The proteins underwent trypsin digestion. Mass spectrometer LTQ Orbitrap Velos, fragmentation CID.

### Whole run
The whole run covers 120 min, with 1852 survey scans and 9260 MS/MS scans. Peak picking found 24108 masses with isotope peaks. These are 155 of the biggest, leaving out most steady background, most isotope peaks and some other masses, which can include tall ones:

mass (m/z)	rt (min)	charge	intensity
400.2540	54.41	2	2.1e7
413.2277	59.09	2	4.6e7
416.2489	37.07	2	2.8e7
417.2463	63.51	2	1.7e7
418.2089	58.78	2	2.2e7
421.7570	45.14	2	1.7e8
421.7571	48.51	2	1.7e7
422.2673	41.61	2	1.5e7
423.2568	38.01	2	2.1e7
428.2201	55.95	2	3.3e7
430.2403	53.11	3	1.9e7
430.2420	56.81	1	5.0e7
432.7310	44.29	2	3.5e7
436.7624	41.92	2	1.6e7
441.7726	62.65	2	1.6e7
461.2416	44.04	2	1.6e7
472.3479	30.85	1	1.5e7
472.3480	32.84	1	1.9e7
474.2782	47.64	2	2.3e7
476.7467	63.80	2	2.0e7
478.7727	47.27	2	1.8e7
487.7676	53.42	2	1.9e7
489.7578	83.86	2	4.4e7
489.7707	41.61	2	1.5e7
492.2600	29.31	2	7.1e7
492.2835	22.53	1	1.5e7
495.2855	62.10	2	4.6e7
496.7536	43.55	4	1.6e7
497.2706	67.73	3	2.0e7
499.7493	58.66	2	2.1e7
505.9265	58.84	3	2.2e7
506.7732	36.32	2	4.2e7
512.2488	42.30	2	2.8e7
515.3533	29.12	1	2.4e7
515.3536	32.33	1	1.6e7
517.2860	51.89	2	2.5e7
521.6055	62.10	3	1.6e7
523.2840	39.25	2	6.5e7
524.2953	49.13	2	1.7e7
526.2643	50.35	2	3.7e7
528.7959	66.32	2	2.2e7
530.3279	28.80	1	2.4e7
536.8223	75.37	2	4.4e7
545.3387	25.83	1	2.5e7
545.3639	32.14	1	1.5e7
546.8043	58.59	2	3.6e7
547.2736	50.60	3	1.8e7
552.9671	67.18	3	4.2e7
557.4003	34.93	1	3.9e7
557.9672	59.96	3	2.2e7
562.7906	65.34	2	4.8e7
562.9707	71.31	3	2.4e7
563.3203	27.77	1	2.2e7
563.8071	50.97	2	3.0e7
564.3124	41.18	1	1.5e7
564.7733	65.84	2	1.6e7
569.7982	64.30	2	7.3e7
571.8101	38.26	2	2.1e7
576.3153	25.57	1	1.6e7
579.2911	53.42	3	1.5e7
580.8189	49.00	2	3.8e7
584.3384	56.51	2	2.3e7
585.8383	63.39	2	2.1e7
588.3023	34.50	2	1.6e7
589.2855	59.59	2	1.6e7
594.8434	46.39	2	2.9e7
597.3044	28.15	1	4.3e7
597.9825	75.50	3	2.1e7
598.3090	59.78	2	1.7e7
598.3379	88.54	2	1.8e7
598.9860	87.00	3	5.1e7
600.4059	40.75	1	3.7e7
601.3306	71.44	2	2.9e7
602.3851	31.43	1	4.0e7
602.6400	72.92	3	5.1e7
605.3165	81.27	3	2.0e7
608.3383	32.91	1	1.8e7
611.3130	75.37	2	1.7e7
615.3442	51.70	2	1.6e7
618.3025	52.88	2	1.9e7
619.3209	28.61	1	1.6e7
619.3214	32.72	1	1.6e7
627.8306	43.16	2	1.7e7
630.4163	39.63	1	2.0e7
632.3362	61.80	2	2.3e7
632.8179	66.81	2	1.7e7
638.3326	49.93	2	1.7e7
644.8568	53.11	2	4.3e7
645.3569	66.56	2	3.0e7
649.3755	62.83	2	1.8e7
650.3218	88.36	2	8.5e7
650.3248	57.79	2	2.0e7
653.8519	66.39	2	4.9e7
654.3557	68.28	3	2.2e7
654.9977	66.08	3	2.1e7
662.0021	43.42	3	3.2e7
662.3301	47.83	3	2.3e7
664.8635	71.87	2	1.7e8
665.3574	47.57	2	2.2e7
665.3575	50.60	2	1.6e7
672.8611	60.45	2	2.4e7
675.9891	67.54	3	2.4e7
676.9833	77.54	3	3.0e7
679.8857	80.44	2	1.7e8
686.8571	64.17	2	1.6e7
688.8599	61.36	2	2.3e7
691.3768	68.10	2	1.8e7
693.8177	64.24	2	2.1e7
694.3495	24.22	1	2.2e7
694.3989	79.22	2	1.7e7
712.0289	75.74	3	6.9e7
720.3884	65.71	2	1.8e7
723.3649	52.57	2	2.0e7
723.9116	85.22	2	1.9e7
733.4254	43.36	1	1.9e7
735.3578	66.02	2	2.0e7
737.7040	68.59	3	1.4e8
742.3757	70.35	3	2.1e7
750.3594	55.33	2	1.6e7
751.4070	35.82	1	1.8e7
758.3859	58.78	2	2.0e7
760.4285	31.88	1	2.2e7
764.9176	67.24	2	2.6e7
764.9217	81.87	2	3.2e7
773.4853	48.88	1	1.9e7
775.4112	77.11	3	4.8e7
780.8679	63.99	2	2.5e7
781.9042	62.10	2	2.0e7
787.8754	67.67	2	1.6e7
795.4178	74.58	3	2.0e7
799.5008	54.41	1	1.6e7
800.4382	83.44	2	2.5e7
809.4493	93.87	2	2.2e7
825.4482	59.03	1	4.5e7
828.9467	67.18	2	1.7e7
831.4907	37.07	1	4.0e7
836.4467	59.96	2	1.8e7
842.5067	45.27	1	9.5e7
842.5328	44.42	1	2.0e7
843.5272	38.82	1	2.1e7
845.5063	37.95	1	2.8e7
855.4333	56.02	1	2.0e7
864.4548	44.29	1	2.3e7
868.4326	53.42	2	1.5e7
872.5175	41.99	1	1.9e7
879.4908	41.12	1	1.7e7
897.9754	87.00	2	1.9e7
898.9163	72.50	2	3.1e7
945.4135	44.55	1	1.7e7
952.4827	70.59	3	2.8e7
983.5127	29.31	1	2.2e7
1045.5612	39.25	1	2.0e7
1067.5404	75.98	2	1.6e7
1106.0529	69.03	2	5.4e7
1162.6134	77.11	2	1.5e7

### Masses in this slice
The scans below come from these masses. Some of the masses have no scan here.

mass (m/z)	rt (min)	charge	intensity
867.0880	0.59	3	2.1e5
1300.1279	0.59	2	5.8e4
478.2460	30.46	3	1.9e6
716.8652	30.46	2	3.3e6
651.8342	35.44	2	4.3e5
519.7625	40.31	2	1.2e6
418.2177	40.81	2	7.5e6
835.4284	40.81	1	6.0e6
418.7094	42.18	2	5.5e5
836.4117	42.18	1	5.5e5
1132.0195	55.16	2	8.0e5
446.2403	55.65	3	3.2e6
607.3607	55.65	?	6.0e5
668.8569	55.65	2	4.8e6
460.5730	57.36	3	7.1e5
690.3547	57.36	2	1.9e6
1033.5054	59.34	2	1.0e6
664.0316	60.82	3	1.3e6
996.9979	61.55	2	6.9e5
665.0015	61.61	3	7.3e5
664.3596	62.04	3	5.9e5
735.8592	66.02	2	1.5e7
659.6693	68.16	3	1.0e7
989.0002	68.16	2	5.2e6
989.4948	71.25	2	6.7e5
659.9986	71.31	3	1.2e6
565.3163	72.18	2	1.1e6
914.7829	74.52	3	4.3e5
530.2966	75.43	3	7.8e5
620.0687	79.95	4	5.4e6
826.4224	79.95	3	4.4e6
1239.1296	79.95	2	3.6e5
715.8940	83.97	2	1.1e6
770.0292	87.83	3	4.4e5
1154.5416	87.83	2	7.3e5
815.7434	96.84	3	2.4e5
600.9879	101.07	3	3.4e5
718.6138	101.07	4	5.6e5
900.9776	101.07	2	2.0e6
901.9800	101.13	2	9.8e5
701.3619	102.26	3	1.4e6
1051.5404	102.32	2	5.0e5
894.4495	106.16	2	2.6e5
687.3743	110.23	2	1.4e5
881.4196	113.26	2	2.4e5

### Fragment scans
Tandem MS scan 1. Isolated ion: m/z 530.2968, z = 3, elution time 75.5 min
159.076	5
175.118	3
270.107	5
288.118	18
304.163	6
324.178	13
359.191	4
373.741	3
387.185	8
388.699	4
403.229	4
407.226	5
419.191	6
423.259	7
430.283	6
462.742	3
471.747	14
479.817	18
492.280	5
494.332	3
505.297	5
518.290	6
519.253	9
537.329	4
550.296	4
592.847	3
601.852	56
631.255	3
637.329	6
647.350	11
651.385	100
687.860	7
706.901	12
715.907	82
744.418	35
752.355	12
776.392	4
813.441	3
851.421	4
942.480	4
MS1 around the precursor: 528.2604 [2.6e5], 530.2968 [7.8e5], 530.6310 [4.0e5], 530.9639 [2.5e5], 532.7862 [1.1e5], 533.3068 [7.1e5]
What each peak is:
ion	m/z
y5	505.297
y7^2 +LK	373.741
y8^2 +L	430.283
y9^2 +V	479.817
y10^2 +D	537.329
y11^2 +E	601.852
y12^2 +V	651.385
y13^2 +E	715.907
y14^2 +G	744.418
b2 +TG	159.076
b3 +E	288.118
b4 +V	387.185
b6 +ED	631.255
y11-18^2	592.847
y13-18^2	706.901
b3-18	270.107
a4	359.191
Call: TGEVEDVLLKGLSTK (confidence 0.99)

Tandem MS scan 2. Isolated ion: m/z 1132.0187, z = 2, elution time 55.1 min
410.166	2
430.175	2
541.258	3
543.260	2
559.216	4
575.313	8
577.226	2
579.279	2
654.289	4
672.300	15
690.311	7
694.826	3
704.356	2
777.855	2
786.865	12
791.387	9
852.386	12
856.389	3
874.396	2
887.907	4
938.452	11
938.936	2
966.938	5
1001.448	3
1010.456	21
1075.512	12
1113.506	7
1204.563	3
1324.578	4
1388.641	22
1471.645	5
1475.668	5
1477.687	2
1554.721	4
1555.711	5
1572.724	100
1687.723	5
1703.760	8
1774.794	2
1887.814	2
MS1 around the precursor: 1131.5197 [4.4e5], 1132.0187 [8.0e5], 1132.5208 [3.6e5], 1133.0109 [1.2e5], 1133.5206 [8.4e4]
What each peak is:
ion	m/z
y5	575.313
y6 +E	704.356
y7 +S	791.387
y8 +F	938.452
y9 +H	1075.512
y10 +Q[Deamidated]	1204.563
y12 +PS	1388.641
y12^2	694.826
y13 +S	1475.668
y14 +P	1572.724
y14^2	786.865
y15 +M	1703.760
y15^2	852.386
y16 +A	1774.794
y16^2	887.907
y18^2 +GT	966.938
y19^2 +S	1010.456
b7	690.311
b9 +PS	874.396
b13	1324.578
b14 +F	1471.645
b16 +SE	1687.723
b18 +AE	1887.814
y14-18	1554.721
y14-17	1555.711
y14-18^2	777.855
y19-18^2	1001.448
b6-18	541.258
b7-18	672.300
b9-18	856.389
Call: IESGTAMPSPSQ[Deamidated]HFSEAETVR as its M+1 isotope (confidence 0.90)

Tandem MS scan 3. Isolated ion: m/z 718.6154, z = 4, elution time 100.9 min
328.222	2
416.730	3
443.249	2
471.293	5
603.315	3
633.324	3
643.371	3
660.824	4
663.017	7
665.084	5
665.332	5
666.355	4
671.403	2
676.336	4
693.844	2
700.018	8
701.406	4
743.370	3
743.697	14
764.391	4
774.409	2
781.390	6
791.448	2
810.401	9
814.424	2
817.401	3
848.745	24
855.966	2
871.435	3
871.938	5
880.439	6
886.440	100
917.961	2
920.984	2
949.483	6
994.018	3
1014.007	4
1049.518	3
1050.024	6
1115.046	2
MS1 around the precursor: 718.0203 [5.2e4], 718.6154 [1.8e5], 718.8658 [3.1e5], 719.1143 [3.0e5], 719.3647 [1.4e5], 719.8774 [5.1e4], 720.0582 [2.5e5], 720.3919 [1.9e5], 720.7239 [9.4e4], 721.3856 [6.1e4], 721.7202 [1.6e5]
What each peak is:
ion	m/z
y7^2	416.730
y14^2	764.391
y16^2 +DV	871.435
y17^2 +V	920.984
y18^2 +G	949.483
y18^3	633.324
y19^2 +E	1014.007
y19^3	676.336
y20^2 +A	1049.518
y20^3	700.018
y21^2 +M	1115.046
y21^3	743.697
y22^3 +L	781.390
y23^3 +S	810.401
y24^3 +D	848.745
y25^3 +L	886.440
y25^4	665.084
b3 +TLL	328.222
b4 +D	443.249
b6 +SL	643.371
b7 +M	774.409
y25^4 iso1	665.332
y16^2 iso1	871.938
y20^2 iso1	1050.024
Call: TLLDSLMAEGVDVSGVISHDERPTTTK (confidence 0.90)

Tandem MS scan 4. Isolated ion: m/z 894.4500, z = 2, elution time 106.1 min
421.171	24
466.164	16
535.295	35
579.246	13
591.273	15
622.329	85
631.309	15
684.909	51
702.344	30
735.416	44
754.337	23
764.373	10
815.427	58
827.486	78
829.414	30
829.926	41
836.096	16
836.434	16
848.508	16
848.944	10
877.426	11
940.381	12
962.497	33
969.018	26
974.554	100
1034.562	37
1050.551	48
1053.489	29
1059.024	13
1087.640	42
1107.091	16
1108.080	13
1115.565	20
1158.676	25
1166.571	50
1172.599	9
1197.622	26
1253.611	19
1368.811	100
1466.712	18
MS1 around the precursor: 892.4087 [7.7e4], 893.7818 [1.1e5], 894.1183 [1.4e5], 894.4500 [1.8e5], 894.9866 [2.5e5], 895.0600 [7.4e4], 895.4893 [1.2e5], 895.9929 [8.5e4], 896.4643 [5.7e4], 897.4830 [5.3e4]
What each peak is:
ion	m/z
y4	535.295
y5 +S	622.329
y6 +L	735.416
y7 +I	848.508
y9 +GE	1034.562
y10 +Y	1197.622
b5	591.273
b6 +Y	754.337
b9 +GEI	1053.489
b10 +L	1166.571
b11 +S	1253.611
b13 +NV	1466.712
int. QEY	421.171
Call: GLQEYYGEILSNVFR (confidence 0.99)

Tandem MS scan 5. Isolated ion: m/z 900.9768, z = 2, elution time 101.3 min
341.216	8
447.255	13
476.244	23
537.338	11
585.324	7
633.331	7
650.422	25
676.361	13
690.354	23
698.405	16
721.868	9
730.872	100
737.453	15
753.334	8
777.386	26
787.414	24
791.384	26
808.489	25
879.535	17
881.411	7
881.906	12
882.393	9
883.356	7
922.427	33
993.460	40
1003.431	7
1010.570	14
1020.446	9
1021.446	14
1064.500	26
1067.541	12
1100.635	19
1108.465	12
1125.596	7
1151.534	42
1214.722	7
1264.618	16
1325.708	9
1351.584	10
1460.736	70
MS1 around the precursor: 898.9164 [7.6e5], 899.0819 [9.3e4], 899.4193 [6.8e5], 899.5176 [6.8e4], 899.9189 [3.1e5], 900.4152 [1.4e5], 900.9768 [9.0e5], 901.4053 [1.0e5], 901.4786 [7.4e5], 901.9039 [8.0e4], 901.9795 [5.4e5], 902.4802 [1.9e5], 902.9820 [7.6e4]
What each peak is:
ion	m/z
y4	476.244
y6 +TV	676.361
y7 +D	791.384
y8 +M	922.427
y9 +A	993.460
y10 +A	1064.500
y11 +S	1151.534
y12 +L	1264.618
y14 +PV	1460.736
y14^2	730.872
y15^2 +I	787.414
b3 +LNI	341.216
b5 +PV	537.338
b6 +L	650.422
b7 +S	737.453
b8 +A	808.489
b9 +A	879.535
b10 +M	1010.570
b11 +D	1125.596
b13 +TV	1325.708
y14-18^2	721.868
Call: LNIPVLSAAMDTVTEAR (confidence 0.99)

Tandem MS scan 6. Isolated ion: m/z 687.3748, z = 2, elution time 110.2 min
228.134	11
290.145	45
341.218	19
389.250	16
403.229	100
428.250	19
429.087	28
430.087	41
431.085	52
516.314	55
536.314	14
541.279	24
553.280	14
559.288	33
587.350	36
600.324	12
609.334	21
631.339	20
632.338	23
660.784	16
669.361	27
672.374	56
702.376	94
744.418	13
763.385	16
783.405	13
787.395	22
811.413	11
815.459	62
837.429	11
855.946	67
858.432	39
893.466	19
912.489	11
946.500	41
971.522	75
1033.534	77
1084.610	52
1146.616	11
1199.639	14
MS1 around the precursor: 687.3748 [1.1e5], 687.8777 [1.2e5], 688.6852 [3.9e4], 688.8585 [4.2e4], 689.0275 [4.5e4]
What each peak is:
ion	m/z
y2 +DR	290.145
y3 +L	403.229
y4 +L	516.314
y5 +A	587.350
y6 +D	702.376
y7 +L	815.459
y8 +M	946.500
y9 +S	1033.534
y10 +L	1146.616
y11^2 +A	609.334
b3 +GVA	228.134
b4 +L	341.218
b5 +S	428.250
b6 +M	559.288
b7 +L	672.374
b8 +D	787.395
b9 +A	858.432
b10 +L	971.522
b11 +L	1084.610
b12 +D	1199.639
y11-18^2	600.324
b6-18	541.279
Call: GVALSMLDALLDR (confidence 0.99)

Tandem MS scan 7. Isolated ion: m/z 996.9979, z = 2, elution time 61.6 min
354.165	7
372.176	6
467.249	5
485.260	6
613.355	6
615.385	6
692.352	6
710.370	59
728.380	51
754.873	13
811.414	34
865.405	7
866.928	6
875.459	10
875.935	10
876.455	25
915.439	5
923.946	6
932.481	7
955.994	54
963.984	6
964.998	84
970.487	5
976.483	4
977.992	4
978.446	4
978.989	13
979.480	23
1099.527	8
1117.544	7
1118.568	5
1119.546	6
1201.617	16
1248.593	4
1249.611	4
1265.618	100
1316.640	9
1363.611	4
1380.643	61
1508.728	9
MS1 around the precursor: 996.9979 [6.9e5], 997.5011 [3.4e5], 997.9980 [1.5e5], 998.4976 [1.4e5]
What each peak is:
ion	m/z
y6	615.385
y8 +NM[Oxidation]	876.455
y11 +PYE	1265.618
y12 +D	1380.643
y13 +K	1508.728
y13^2	754.873
y14^2 +L	811.414
y15^2 +E	875.935
y16^2 +I	932.481
b3 +EIE	372.176
b4 +L	485.260
b5 +K	613.355
b6 +D	728.380
b9 +PYE	1117.544
b16^2	923.946
y11-64	1201.617
y11-17	1248.593
y12-64	1316.640
y12-17	1363.611
y15-18^2	866.928
b3-18	354.165
b4-18	467.249
b6-18	710.370
b8-18	970.487
b9-18	1099.527
b15-18^2	865.405
b16-17^2	915.439
precursor-64^2	964.998
Call: EIELKDPYENM[Oxidation]GAQLVK (confidence 0.99)

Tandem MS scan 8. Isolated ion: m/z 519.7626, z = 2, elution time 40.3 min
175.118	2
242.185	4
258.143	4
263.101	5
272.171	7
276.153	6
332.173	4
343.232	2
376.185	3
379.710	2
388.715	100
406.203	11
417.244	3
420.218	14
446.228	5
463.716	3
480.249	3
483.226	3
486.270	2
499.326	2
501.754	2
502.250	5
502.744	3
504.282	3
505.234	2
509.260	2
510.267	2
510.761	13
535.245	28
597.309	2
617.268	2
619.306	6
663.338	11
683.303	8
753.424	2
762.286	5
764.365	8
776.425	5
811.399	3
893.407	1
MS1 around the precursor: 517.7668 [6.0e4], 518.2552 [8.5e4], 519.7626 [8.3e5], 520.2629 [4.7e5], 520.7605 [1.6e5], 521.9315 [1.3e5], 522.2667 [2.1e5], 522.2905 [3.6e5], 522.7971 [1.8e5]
What each peak is:
ion	m/z
y1 +R	175.118
y4 +SAS	420.218
y5 +D	535.245
y6 +K	663.338
y6^2	332.173
y7 +L	776.425
y7^2	388.715
y8^2 +D	446.228
b2 +FD	263.101
b3 +L	376.185
b4 +K	504.282
b5 +D	619.306
y7-18^2	379.710
b4-18	486.270
precursor-18^2	510.761
int. LK	242.185
Call: FDLKDSASR (confidence 0.99)

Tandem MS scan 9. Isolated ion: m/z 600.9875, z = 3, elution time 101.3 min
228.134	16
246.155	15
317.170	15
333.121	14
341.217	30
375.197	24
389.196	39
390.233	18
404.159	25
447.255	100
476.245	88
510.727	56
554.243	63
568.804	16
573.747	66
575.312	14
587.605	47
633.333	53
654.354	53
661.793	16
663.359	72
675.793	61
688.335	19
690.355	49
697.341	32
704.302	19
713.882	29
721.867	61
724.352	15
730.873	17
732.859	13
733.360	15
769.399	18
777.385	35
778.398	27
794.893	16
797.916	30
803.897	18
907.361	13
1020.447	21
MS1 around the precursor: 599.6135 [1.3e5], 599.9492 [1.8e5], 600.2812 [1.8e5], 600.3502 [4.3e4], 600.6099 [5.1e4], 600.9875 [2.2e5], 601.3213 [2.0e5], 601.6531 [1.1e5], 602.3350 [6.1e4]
The same neutral mass as scan 5, at another charge and at about the same time. Recurring here: that scan's b3, y4 and y14^2.
What each peak is:
ion	m/z
y2 +AR	246.155
y3 +E	375.197
y4 +T	476.245
y5 +V	575.312
y14^2	730.873
b2 +LN	228.134
b3 +I	341.217
y14-18^2	721.867
Call: LNIPVLSAAMDTVTEAR (confidence 0.90)

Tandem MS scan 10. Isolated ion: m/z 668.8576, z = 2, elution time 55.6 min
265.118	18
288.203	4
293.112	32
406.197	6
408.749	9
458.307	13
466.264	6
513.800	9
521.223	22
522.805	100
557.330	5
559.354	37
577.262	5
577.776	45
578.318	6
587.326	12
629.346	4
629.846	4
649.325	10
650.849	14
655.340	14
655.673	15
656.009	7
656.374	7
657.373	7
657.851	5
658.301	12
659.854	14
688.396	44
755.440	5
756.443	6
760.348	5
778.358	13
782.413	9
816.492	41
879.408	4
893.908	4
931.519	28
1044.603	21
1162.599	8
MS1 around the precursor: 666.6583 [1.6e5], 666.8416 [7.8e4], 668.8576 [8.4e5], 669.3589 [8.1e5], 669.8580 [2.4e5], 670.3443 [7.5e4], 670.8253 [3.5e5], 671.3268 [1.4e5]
What each peak is:
ion	m/z
y2 +IR	288.203
y4 +GL	458.307
y5 +T	559.354
y6 +E	688.396
y7 +K	816.492
y7^2	408.749
y8 +D	931.519
y8^2	466.264
y9 +L	1044.603
y9^2	522.805
y10^2 +E	587.326
b2 +YE	293.112
b3 +L	406.197
b4 +D	521.223
b6 +KE	778.358
b7 +T	879.408
b10 +GLI	1162.599
y9-18^2	513.800
y10-18^2	578.318
b6-18	760.348
a2	265.118
precursor-18^2	659.854
Call: YELDKETGLIR (confidence 0.99)

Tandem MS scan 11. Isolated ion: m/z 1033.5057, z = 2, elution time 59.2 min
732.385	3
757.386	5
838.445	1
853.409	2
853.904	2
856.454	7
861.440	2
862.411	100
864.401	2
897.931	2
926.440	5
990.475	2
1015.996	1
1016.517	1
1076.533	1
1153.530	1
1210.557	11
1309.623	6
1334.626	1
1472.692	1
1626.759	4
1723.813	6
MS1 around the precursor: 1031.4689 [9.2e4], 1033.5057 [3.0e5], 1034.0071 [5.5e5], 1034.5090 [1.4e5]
What each peak is:
ion	m/z
y7	732.385
y9 +EE	990.475
y10 +Y	1153.530
y11 +G	1210.557
y12 +V	1309.623
y13 +Y	1472.692
y15 +PG	1626.759
y16 +P	1723.813
y16^2	862.411
y17^2 +A	897.931
y18^2 +G	926.440
b8	757.386
b9 +V	856.454
b11 +GY	1076.533
b13 +EE	1334.626
y16-18^2	853.409
y16-17^2	853.904
b9-18	838.445
Call: LTGAPPGYVGYEEGGQLTEK (confidence 0.99)

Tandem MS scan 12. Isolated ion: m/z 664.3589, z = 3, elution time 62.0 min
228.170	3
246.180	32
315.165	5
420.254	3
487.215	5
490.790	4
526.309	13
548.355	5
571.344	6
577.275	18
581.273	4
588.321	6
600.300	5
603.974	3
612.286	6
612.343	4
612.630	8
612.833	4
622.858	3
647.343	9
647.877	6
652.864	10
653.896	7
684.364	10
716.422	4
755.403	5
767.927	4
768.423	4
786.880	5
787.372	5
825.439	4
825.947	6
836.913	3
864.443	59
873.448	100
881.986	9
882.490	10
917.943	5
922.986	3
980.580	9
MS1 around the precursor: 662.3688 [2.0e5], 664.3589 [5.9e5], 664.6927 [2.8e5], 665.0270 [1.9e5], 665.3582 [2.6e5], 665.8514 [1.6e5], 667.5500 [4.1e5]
What each peak is:
ion	m/z
y2 +VK	246.180
y6	716.422
y13^2	767.927
y14^2 +D	825.439
y15^2 +L	881.986
y15^3	588.321
b15^2	873.448
b16^2 +V	922.986
y2-18	228.170
b15-18^2	864.443
y13^2 iso1	768.423
y14^2 iso1	825.947
y15^2 iso1	882.490
Call: EVLDYAKKN[Deamidated]NVQ[Deamidated]IIDVK (confidence 0.45); or EVLDYAKKNN[Deamidated]VQ[Deamidated]IIDVK (confidence 0.30)

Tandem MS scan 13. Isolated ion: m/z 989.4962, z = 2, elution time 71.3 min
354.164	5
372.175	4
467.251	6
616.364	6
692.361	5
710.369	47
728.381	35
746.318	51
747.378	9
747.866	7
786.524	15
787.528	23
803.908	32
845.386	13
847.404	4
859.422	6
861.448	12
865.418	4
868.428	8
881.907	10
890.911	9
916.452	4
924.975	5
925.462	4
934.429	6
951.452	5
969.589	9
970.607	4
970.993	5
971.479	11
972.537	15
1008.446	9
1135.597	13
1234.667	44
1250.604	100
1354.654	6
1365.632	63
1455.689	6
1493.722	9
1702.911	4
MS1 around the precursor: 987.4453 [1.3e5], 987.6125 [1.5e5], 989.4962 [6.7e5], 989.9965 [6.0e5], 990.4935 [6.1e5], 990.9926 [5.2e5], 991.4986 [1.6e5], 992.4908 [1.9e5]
Against scan 7, this peptide measures about 15.00 Da lighter. The peaks in common include that scan's b3 and b6. Shifted by that mass, divided by the ion's charge: scan 7's y8 to 861.448, y11 to 1250.604, y12 to 1365.632, y13 to 1493.722, y14^2 to 803.908.
What each peak is:
ion	m/z
y6	616.364
y8 +NM	861.448
y11 +PYE	1250.604
y12 +D	1365.632
y13 +K	1493.722
y14^2 +L	803.908
y15^2 +E	868.428
y16^2 +I	924.975
b3 +EIE	372.175
b6 +LKD	728.381
y15-18^2	859.422
b3-18	354.164
b4-18	467.251
b6-18	710.369
Call: EIELKDPYENMGAQ[Deamidated]LVK (confidence 0.90)

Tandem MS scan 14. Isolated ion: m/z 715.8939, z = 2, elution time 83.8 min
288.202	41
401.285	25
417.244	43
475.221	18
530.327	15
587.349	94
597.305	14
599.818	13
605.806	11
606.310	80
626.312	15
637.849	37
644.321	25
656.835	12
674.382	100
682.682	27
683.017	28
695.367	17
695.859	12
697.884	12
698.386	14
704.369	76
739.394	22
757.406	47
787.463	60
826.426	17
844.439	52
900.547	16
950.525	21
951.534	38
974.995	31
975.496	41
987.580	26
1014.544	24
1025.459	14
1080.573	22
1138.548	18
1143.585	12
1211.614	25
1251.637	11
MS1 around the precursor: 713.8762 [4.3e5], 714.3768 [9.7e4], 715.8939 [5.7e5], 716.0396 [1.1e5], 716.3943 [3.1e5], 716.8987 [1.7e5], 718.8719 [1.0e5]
What each peak is:
ion	m/z
y2 +LR	288.202
y3 +E	417.244
y4 +L	530.327
y5 +G	587.349
y6 +S	674.382
y7 +L	787.463
y8 +L	900.547
y9 +S	987.580
y12^2 +TGE	637.849
b7	644.321
b8 +L	757.406
b9 +S	844.439
b11 +GL	1014.544
b12 +E	1143.585
b7-18	626.312
b8-18	739.394
b9-18	826.426
Call: GVTGESLLSGLELR (confidence 0.99)

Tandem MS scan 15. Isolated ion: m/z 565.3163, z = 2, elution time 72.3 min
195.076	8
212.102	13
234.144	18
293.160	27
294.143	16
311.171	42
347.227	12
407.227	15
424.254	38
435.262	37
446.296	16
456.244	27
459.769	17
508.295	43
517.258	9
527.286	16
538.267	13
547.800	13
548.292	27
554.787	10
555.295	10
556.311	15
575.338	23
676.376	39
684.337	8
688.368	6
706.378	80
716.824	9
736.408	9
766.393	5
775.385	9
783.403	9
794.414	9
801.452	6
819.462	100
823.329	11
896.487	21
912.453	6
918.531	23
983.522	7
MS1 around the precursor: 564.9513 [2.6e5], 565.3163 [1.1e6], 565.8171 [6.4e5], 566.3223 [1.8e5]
What each peak is:
ion	m/z
y2 +SK	234.144
y3 +L	347.227
y4 +V	446.296
y5 +E	575.338
y6 +M	706.378
y7 +L	819.462
y8 +V	918.531
y8^2	459.769
y9^2 +P	508.295
b2 +NP	212.102
b3 +V	311.171
b4 +L	424.254
b5 +M	555.295
b6 +E	684.337
b7 +V	783.403
b8 +L	896.487
b9 +S	983.522
y6-18	688.368
y7-18	801.452
b2-17	195.076
b3-18	293.160
b3-17	294.143
b4-17	407.227
b5-17	538.267
precursor-18^2	556.311
Call: NPVLMEVLSK (confidence 0.99)

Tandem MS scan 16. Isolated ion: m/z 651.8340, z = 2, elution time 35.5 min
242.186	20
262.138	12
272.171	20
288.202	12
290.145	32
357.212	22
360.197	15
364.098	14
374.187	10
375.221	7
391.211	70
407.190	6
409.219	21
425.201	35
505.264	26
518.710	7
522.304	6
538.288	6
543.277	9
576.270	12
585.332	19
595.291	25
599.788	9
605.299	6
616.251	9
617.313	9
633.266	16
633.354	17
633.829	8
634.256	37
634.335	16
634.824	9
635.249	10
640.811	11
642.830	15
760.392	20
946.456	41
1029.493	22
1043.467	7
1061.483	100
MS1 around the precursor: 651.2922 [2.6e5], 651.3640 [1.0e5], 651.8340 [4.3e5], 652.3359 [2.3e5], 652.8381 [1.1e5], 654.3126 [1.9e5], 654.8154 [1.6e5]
What each peak is:
ion	m/z
y4	360.197
y6 +SE	576.270
y8 +IA	760.392
y10 +GE	946.456
y11 +N[Deamidated]	1061.483
y12^2 +K	595.291
b2 +LK	242.186
b3 +N[Deamidated]	357.212
b5 +GE	543.277
y11-18	1043.467
precursor-18^2	642.830
Call: LKN[Deamidated]GEIASEAGGR (confidence 0.99)

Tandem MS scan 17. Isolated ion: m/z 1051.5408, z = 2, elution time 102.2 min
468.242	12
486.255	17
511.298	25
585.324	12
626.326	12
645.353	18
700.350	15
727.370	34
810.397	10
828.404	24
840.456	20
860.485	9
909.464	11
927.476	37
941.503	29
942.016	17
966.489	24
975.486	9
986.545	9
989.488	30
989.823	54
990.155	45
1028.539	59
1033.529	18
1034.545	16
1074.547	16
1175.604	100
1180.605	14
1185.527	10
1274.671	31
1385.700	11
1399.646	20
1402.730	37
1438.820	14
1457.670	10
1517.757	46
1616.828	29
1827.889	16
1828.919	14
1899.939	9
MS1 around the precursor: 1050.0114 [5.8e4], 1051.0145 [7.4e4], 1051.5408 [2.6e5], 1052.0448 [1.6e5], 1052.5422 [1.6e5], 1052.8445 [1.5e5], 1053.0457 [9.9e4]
What each peak is:
ion	m/z
y5	511.298
y6 +D	626.326
y7 +T	727.370
y8 +I	840.456
y9 +T	941.503
y10 +S	1028.539
y11 +F	1175.604
y12 +V	1274.671
y13 +Q	1402.730
y14 +D	1517.757
y15 +V	1616.828
y18^2 +SEV	966.489
b5	486.255
b6 +V	585.324
b7 +D	700.350
b8 +Q	828.404
b9 +V	927.476
b10 +F	1074.547
y13-17	1385.700
b5-18	468.242
b8-18	810.397
b9-18	909.464
Call: AVSEVVDQVFSTITDHVAKG (confidence 0.99)

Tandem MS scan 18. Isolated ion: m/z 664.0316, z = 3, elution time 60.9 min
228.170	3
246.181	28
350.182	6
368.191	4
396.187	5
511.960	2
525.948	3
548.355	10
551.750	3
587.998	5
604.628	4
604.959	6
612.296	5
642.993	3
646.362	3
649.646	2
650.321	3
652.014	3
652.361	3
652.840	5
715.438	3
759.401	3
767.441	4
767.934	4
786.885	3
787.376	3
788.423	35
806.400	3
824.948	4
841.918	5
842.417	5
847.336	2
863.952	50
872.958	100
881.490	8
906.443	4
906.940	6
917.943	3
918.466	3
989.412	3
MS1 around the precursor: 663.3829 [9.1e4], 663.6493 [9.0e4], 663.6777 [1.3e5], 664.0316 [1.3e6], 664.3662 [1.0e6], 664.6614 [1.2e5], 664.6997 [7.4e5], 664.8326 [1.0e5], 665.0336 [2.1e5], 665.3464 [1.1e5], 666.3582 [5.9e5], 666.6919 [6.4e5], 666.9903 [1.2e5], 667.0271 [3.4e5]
What each peak is:
ion	m/z
y2 +VK	246.181
y6	715.438
y13^2	767.441
y14^2 +D	824.948
y15^2 +L	881.490
y15^3	587.998
b15^2	872.958
y2-18	228.170
b15-18^2	863.952
Call: EVLDYAKKN[Deamidated]NVQIIDVK (confidence 0.40); or EVLDYAKKNN[Deamidated]VQIIDVK (confidence 0.30)

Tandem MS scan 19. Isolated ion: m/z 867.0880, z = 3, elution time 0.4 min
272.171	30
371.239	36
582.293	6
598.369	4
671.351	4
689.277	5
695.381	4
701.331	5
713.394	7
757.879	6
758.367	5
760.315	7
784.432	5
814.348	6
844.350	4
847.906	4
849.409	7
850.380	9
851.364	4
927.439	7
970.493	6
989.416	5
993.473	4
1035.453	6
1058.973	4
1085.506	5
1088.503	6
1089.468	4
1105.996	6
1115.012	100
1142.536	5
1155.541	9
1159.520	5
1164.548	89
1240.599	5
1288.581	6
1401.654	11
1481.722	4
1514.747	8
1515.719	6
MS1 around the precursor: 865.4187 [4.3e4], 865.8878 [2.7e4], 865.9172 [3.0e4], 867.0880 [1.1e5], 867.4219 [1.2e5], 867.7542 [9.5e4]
What each peak is:
ion	m/z
y2 +PR	272.171
y3 +V	371.239
y5 +NI	598.369
y6 +D	713.394
y7 +A	784.432
y9 +GE	970.493
y10 +N[Deamidated]	1085.506
b6	689.277
b7 +A	760.315
b9 +TQ	989.416
b10 +V	1088.503
b11 +A	1159.520
b12 +Q[Deamidated]	1288.581
b13 +I	1401.654
b14 +L	1514.747
y6-18	695.381
Call: EAMDELATQVAQ[Deamidated]ILN[Deamidated]GEADNIVPR (confidence 0.90); or EAMDELATQ[Deamidated]VAQILN[Deamidated]GEADNIVPR (confidence 0.05)

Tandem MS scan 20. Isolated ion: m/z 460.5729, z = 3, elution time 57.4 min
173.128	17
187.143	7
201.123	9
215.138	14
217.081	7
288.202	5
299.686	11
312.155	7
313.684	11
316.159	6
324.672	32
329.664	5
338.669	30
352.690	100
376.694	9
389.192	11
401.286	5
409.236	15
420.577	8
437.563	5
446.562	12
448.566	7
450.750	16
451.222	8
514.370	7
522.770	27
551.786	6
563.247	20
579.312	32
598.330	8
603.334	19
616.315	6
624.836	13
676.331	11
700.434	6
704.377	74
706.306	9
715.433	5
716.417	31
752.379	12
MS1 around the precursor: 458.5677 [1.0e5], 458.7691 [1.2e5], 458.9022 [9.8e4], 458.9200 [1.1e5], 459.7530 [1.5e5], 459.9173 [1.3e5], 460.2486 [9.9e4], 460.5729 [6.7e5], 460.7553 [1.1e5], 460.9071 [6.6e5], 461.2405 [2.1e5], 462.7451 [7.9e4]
What each peak is:
ion	m/z
y3^2 +ILK	187.143
y5 +N[Deamidated]D	603.334
y6 +T	704.377
y6^2	352.690
y7^2 +I	409.236
y11^2	624.836
b5	563.247
b6 +I	676.331
b6^2	338.669
b7^2 +T	389.192
y10-18^2	551.786
b6-18^2	329.664
int. IT	215.138
int. SE	217.081
Call: MKSSEITN[Deamidated]DILK (confidence 0.70)

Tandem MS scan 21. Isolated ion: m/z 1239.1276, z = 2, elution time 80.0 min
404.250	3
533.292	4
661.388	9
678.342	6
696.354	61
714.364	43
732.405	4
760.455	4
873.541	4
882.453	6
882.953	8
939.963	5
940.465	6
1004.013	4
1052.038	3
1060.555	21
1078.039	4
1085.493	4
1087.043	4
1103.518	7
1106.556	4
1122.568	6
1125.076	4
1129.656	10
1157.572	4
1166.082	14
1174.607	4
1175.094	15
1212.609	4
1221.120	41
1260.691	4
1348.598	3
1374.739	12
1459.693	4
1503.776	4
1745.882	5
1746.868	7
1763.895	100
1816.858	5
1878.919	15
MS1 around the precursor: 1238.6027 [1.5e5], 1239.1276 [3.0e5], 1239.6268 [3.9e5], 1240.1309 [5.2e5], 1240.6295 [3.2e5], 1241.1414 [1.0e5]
What each peak is:
ion	m/z
y4	404.250
y5 +E	533.292
y6 +K	661.388
y7 +V	760.455
y8 +L	873.541
y11 +GAQ	1129.656
y12 +M	1260.691
y13 +N	1374.739
y14 +E	1503.776
y16 +PY	1763.895
y16^2	882.453
y17 +D	1878.919
y17^2	939.963
y18^2 +K	1004.013
y19^2 +L	1060.555
y20^2 +E	1125.076
y21^2 +V	1174.607
b6	714.364
b9 +PYE	1103.518
b11 +NM	1348.598
b16	1816.858
b19^2 +KEV	1087.043
b20^2 +A	1122.568
b21^2 +S	1166.082
y16-18	1745.882
y16-17	1746.868
y19-17^2	1052.038
b6-18	696.354
b19-18^2	1078.039
b21-17^2	1157.572
y16^2 iso1	882.953
y17^2 iso1	940.465
Call: EVELKDPYENMGAQLVKEVASK (confidence 0.99)

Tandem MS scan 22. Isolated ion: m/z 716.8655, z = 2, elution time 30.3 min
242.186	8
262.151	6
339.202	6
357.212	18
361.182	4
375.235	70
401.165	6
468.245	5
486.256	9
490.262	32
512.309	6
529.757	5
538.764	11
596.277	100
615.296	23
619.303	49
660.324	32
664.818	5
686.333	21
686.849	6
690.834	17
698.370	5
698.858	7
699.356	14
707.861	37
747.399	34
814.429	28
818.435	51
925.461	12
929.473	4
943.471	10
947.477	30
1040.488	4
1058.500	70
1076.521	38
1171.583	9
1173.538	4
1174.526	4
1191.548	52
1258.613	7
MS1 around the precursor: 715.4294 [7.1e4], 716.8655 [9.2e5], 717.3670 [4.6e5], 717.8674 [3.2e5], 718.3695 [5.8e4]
What each peak is:
ion	m/z
y2 +SR	262.151
y3 +I	375.235
y4 +D	490.262
y5 +E	619.303
y6 +K	747.399
y7 +A	818.435
y8 +E	947.477
y9 +E	1076.521
y9^2	538.764
y10 +D	1191.548
y10^2	596.277
y11^2 +K	660.324
b2 +LK	242.186
b3 +D	357.212
b4 +E	486.256
b5 +E	615.296
b6 +A	686.333
b7 +K	814.429
b8 +E	943.471
b9 +D	1058.500
b9^2	529.757
b10 +I	1171.583
b11 +S	1258.613
y8-18	929.473
y10-18	1173.538
y10-17	1174.526
b3-18	339.202
b4-18	468.245
b8-18	925.461
b9-18	1040.488
precursor-18^2	707.861
Call: LKDEEAKEDISR (confidence 0.99)

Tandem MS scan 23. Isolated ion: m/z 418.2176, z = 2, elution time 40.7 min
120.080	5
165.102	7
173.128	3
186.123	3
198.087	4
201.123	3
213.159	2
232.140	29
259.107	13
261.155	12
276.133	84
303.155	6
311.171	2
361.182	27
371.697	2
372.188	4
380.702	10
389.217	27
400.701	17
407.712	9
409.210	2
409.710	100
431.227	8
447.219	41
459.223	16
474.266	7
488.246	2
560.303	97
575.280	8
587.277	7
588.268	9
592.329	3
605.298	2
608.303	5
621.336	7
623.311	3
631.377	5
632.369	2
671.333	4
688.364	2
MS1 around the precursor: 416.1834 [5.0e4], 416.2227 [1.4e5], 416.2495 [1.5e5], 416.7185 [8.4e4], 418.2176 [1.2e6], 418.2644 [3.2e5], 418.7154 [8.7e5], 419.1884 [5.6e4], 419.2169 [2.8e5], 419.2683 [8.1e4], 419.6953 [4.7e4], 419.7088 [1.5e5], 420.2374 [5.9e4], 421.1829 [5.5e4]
What each peak is:
ion	m/z
y3 +GKG	261.155
y5 +GE	447.219
y6 +I	560.303
y7 +Q	688.364
b2 +FQ	276.133
b3 +I	389.217
b5 +GE	575.280
b7^2 +GK	380.702
y2-18	186.123
y7-17	671.333
b2-17	259.107
b3-17	372.188
b7-18^2	371.697
precursor-18^2	409.210
Imm-F	120.080
Call: FQIGEGKG (confidence 0.90)

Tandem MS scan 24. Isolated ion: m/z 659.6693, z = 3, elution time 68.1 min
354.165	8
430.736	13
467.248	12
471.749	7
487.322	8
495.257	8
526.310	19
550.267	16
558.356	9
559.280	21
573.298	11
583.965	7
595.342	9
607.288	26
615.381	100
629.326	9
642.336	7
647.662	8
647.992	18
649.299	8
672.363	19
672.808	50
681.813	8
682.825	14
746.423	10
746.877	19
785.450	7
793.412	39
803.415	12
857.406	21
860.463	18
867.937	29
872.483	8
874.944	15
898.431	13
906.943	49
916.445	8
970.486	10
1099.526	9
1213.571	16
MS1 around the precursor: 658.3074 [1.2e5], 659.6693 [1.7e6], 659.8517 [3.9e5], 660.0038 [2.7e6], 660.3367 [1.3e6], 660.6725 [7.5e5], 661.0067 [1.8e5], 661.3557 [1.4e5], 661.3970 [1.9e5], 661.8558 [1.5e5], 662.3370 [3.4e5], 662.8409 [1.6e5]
Relative to scan 13, this peptide measures about 0.99 Da lighter. Shifted by that mass, divided by the ion's charge: scan 13's y6 to 615.381, y8 to 860.463, y14^2 to 803.415, y15^2 to 867.937.
What each peak is:
ion	m/z
y4	487.322
y5 +A	558.356
y6 +G	615.381
y7 +M	746.423
y8 +N	860.463
y8^2	430.736
y9^2 +E	495.257
y12^2 +DPY	682.825
y13^2 +K	746.877
y14^2 +L	803.415
y15^2 +E	867.937
b11^2	681.813
b3-18	354.165
b4-18	467.248
b5-18	595.342
b8-18	970.486
b9-18	1099.526
b9-18^2	550.267
b10-18	1213.571
b10-18^2	607.288
b11-18^2	672.808
b15-18^2	857.406
b16-18^2	906.943
Call: EIELKDPYENMGAQLVK (confidence 0.99)

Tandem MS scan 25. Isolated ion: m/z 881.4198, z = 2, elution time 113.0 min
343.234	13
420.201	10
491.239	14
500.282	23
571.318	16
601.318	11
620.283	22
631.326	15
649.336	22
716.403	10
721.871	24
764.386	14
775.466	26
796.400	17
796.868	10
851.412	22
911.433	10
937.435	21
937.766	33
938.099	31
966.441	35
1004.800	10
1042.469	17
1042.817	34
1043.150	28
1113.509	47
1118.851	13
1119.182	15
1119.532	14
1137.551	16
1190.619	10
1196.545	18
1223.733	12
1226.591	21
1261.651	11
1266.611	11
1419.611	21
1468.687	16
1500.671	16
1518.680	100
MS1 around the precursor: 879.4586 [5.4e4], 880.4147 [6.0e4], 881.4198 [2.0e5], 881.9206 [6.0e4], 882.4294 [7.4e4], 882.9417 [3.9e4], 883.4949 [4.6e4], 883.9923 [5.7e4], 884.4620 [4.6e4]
What each peak is:
ion	m/z
y3 +VPK	343.234
y5 +EQ[Deamidated]	601.318
y6 +Y	764.386
y7 +S	851.412
y8 +N[Deamidated]	966.441
y9 +F	1113.509
y10 +L	1226.591
b6	649.336
b7 +F	796.400
b8 +N[Deamidated]	911.433
b12	1419.611
b13 +V	1518.680
b6-18	631.326
b13-18	1500.671
Call: GLFSMLFN[Deamidated]SYEQ[Deamidated]VPK (confidence 0.99)

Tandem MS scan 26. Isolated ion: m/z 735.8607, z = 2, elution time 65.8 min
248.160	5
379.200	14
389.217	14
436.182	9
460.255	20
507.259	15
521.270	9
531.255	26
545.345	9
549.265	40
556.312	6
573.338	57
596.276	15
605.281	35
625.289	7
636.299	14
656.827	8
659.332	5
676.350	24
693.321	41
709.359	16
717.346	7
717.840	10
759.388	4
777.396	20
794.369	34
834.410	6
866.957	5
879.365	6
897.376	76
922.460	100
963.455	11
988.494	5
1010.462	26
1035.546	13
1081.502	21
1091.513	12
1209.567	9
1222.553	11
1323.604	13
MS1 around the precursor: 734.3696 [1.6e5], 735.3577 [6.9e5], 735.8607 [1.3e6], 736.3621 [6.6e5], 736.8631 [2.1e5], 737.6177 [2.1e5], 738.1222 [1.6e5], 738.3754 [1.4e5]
What each peak is:
ion	m/z
y5	625.289
y8 +PSL	922.460
y9 +I	1035.546
y12^2 +GGY	656.827
b5	436.182
b6 +I	549.265
b12	1209.567
b6-18	531.255
a6	521.270
Call: ASGGYIPSLAEYSR (confidence 0.85)

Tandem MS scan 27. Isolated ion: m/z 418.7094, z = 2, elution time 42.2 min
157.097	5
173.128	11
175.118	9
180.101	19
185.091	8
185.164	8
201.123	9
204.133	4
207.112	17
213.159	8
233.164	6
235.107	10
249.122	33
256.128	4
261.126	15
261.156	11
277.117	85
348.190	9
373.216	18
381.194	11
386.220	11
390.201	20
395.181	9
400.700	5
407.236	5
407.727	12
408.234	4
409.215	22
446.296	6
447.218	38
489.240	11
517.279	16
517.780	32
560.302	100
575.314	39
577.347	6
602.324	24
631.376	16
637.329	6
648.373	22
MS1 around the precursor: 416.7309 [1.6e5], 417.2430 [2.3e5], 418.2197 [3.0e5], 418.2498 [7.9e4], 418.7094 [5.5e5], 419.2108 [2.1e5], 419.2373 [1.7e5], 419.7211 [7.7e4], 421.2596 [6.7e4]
Against scan 23, this peptide measures about 0.98 Da heavier. Shared peaks include scan 23's y3 and y6. Moved by the same mass, divided by the ion's charge: scan 23's b2 to 277.117, b3 to 390.201, b7^2 to 381.194.
What each peak is:
ion	m/z
y2 +KG	204.133
y3 +G	261.156
y6 +IGE	560.302
b2 +FQ[Deamidated]	277.117
b3 +I	390.201
b4 +G	447.218
b7^2 +EGK	381.194
a2	249.122
Call: FQ[Deamidated]IGEGKG (confidence 0.98)

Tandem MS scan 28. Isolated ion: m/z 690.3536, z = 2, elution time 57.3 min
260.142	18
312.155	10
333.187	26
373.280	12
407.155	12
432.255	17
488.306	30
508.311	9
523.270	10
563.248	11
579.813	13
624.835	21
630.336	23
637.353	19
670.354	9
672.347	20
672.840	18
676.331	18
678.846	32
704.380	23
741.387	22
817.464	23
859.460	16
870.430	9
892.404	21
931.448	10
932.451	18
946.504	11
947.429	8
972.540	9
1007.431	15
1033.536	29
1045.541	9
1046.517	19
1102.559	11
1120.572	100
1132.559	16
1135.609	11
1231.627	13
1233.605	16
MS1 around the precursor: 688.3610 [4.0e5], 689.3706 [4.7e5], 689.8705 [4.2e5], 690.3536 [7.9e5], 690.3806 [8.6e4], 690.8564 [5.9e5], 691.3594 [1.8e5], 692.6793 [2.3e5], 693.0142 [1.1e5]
What each peak is:
ion	m/z
y3 +ILK	373.280
y4 +D	488.306
y6 +TN[Deamidated]	704.380
y7 +I	817.464
y8 +E	946.504
y9 +S	1033.536
y10 +S	1120.572
y11^2 +K	624.835
b2 +MK	260.142
b5 +SSE	563.248
b6 +I	676.331
b8 +TN[Deamidated]	892.404
b9 +D	1007.431
b11 +IL	1233.605
y10-18	1102.559
y11-17	1231.627
Call: MKSSEITN[Deamidated]DILK (confidence 0.99)

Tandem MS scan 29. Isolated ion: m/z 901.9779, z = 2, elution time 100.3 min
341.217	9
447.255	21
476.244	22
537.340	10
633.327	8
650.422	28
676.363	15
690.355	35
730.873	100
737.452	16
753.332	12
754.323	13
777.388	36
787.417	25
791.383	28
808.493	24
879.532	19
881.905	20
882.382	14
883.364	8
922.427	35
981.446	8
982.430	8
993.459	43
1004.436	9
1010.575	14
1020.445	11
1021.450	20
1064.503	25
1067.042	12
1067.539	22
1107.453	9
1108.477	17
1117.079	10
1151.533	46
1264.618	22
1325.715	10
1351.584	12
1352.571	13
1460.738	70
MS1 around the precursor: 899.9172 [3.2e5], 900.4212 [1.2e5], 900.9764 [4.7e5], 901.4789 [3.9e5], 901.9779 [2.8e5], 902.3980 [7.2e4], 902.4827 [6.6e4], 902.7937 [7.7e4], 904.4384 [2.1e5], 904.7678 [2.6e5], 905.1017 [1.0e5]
What each peak is:
ion	m/z
y4	476.244
y6 +TV	676.363
y7 +D	791.383
y8 +M	922.427
y9 +A	993.459
y10 +A	1064.503
y11 +S	1151.533
y12 +L	1264.618
y14 +PV	1460.738
y14^2	730.873
y15^2 +I	787.417
b3 +LNI	341.217
b5 +PV	537.340
b6 +L	650.422
b7 +S	737.452
b8 +A	808.493
b9 +A	879.532
b10 +M	1010.575
b13 +DTV	1325.715
Call: LNIPVLSAAMDTVTEAR as its M+2 isotope (confidence 0.99)

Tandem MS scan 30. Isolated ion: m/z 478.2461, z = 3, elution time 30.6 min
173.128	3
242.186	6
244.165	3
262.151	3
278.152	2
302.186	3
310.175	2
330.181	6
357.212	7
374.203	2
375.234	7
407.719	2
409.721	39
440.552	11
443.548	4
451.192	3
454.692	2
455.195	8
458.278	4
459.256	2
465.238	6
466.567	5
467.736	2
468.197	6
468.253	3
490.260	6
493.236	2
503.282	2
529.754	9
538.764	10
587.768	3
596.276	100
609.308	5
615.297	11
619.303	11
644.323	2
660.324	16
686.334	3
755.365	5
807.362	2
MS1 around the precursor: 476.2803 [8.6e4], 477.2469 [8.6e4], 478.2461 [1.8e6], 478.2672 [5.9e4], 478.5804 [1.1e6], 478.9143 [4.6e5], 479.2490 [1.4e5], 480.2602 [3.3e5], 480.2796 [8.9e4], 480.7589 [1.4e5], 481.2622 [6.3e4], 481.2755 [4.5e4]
The same neutral mass as scan 22, in a different charge state and at about the same time. Shared peaks include scan 22's b9^2, y2, y3, y4, y5, y9^2, y10^2 and y11^2.
What each peak is:
ion	m/z
y2 +SR	262.151
y3 +I	375.234
y4 +D	490.260
y5 +E	619.303
y6^2 +K	374.203
y7^2 +A	409.721
y9^2 +EE	538.764
y10^2 +D	596.276
y11^2 +K	660.324
y11^3	440.552
b2 +LK	242.186
b3 +D	357.212
b5 +EE	615.297
b6 +A	686.334
b7^2 +K	407.719
b9^2 +ED	529.754
y8-18^2	465.238
y10-17^2	587.768
Call: LKDEEAKEDISR (confidence 0.99)

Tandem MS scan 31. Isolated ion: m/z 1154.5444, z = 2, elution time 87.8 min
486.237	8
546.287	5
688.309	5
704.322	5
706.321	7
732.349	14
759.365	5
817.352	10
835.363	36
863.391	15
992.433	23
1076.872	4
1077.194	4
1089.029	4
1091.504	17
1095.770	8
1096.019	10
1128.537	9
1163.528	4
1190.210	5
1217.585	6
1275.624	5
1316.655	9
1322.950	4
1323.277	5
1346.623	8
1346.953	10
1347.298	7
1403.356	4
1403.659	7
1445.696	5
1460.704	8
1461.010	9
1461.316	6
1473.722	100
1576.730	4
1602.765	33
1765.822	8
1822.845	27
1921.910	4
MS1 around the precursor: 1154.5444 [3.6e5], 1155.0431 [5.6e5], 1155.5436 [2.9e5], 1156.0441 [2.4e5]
What each peak is:
ion	m/z
y4	546.287
y9	1091.504
y11 +LA	1275.624
y13 +PT	1473.722
y14 +Q[Deamidated]	1602.765
y15 +Y	1765.822
y16 +G	1822.845
y17 +V	1921.910
y20^2 +PSA	1089.029
b5	486.237
b7 +GY	706.321
b8 +Q[Deamidated]	835.363
b12	1217.585
b13 +E	1346.623
b7-18	688.309
b8-18	817.352
b11-18	1128.537
Call: MPSAVGYQ[Deamidated]PTLAEEMGVLQ[Deamidated]ER (confidence 0.99)

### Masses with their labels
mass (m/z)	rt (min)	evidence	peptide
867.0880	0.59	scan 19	EAMDELATQVAQ[Deamidated]ILN[Deamidated]GEADNIVPR (site uncertain)
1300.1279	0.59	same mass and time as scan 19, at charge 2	EAMDELATQVAQ[Deamidated]ILN[Deamidated]GEADNIVPR (site uncertain)
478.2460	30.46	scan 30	LKDEEAKEDISR
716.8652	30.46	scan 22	LKDEEAKEDISR
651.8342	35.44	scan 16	LKN[Deamidated]GEIASEAGGR
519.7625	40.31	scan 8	FDLKDSASR
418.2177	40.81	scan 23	FQIGEGKG
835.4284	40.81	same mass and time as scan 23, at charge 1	FQIGEGKG
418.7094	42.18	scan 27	FQ[Deamidated]IGEGKG
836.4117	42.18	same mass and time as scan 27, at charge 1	FQ[Deamidated]IGEGKG
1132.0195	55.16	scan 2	IESGTAMPSPSQ[Deamidated]HFSEAETVR as its M+1 isotope
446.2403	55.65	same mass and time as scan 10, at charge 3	YELDKETGLIR
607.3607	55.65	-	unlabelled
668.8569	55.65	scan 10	YELDKETGLIR
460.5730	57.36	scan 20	MKSSEITN[Deamidated]DILK (uncertain)
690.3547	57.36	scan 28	MKSSEITN[Deamidated]DILK
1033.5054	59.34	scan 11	LTGAPPGYVGYEEGGQLTEK
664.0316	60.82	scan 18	EVLDYAKKN[Deamidated]NVQIIDVK (only a guess)
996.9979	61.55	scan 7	EIELKDPYENM[Oxidation]GAQLVK
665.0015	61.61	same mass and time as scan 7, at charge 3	EIELKDPYENM[Oxidation]GAQLVK
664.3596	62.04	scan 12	EVLDYAKKN[Deamidated]NVQ[Deamidated]IIDVK (only a guess)
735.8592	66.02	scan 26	ASGGYIPSLAEYSR
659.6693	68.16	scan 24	EIELKDPYENMGAQLVK
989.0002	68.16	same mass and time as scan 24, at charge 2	EIELKDPYENMGAQLVK
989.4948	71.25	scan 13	EIELKDPYENMGAQ[Deamidated]LVK
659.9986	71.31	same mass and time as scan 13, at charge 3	EIELKDPYENMGAQ[Deamidated]LVK
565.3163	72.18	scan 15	NPVLMEVLSK
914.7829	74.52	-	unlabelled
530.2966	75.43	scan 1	TGEVEDVLLKGLSTK
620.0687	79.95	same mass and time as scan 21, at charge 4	EVELKDPYENMGAQLVKEVASK
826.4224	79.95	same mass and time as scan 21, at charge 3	EVELKDPYENMGAQLVKEVASK
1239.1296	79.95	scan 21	EVELKDPYENMGAQLVKEVASK
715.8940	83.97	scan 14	GVTGESLLSGLELR
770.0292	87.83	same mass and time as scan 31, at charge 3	MPSAVGYQ[Deamidated]PTLAEEMGVLQ[Deamidated]ER
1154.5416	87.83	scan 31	MPSAVGYQ[Deamidated]PTLAEEMGVLQ[Deamidated]ER
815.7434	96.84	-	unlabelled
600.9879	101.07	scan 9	LNIPVLSAAMDTVTEAR
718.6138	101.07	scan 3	TLLDSLMAEGVDVSGVISHDERPTTTK
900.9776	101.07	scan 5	LNIPVLSAAMDTVTEAR
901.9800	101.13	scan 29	LNIPVLSAAMDTVTEAR as its M+2 isotope
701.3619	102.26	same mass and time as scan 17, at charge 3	AVSEVVDQVFSTITDHVAKG
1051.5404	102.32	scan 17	AVSEVVDQVFSTITDHVAKG
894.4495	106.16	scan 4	GLQEYYGEILSNVFR
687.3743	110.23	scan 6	GVALSMLDALLDR
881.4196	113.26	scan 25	GLFSMLFN[Deamidated]SYEQ[Deamidated]VPK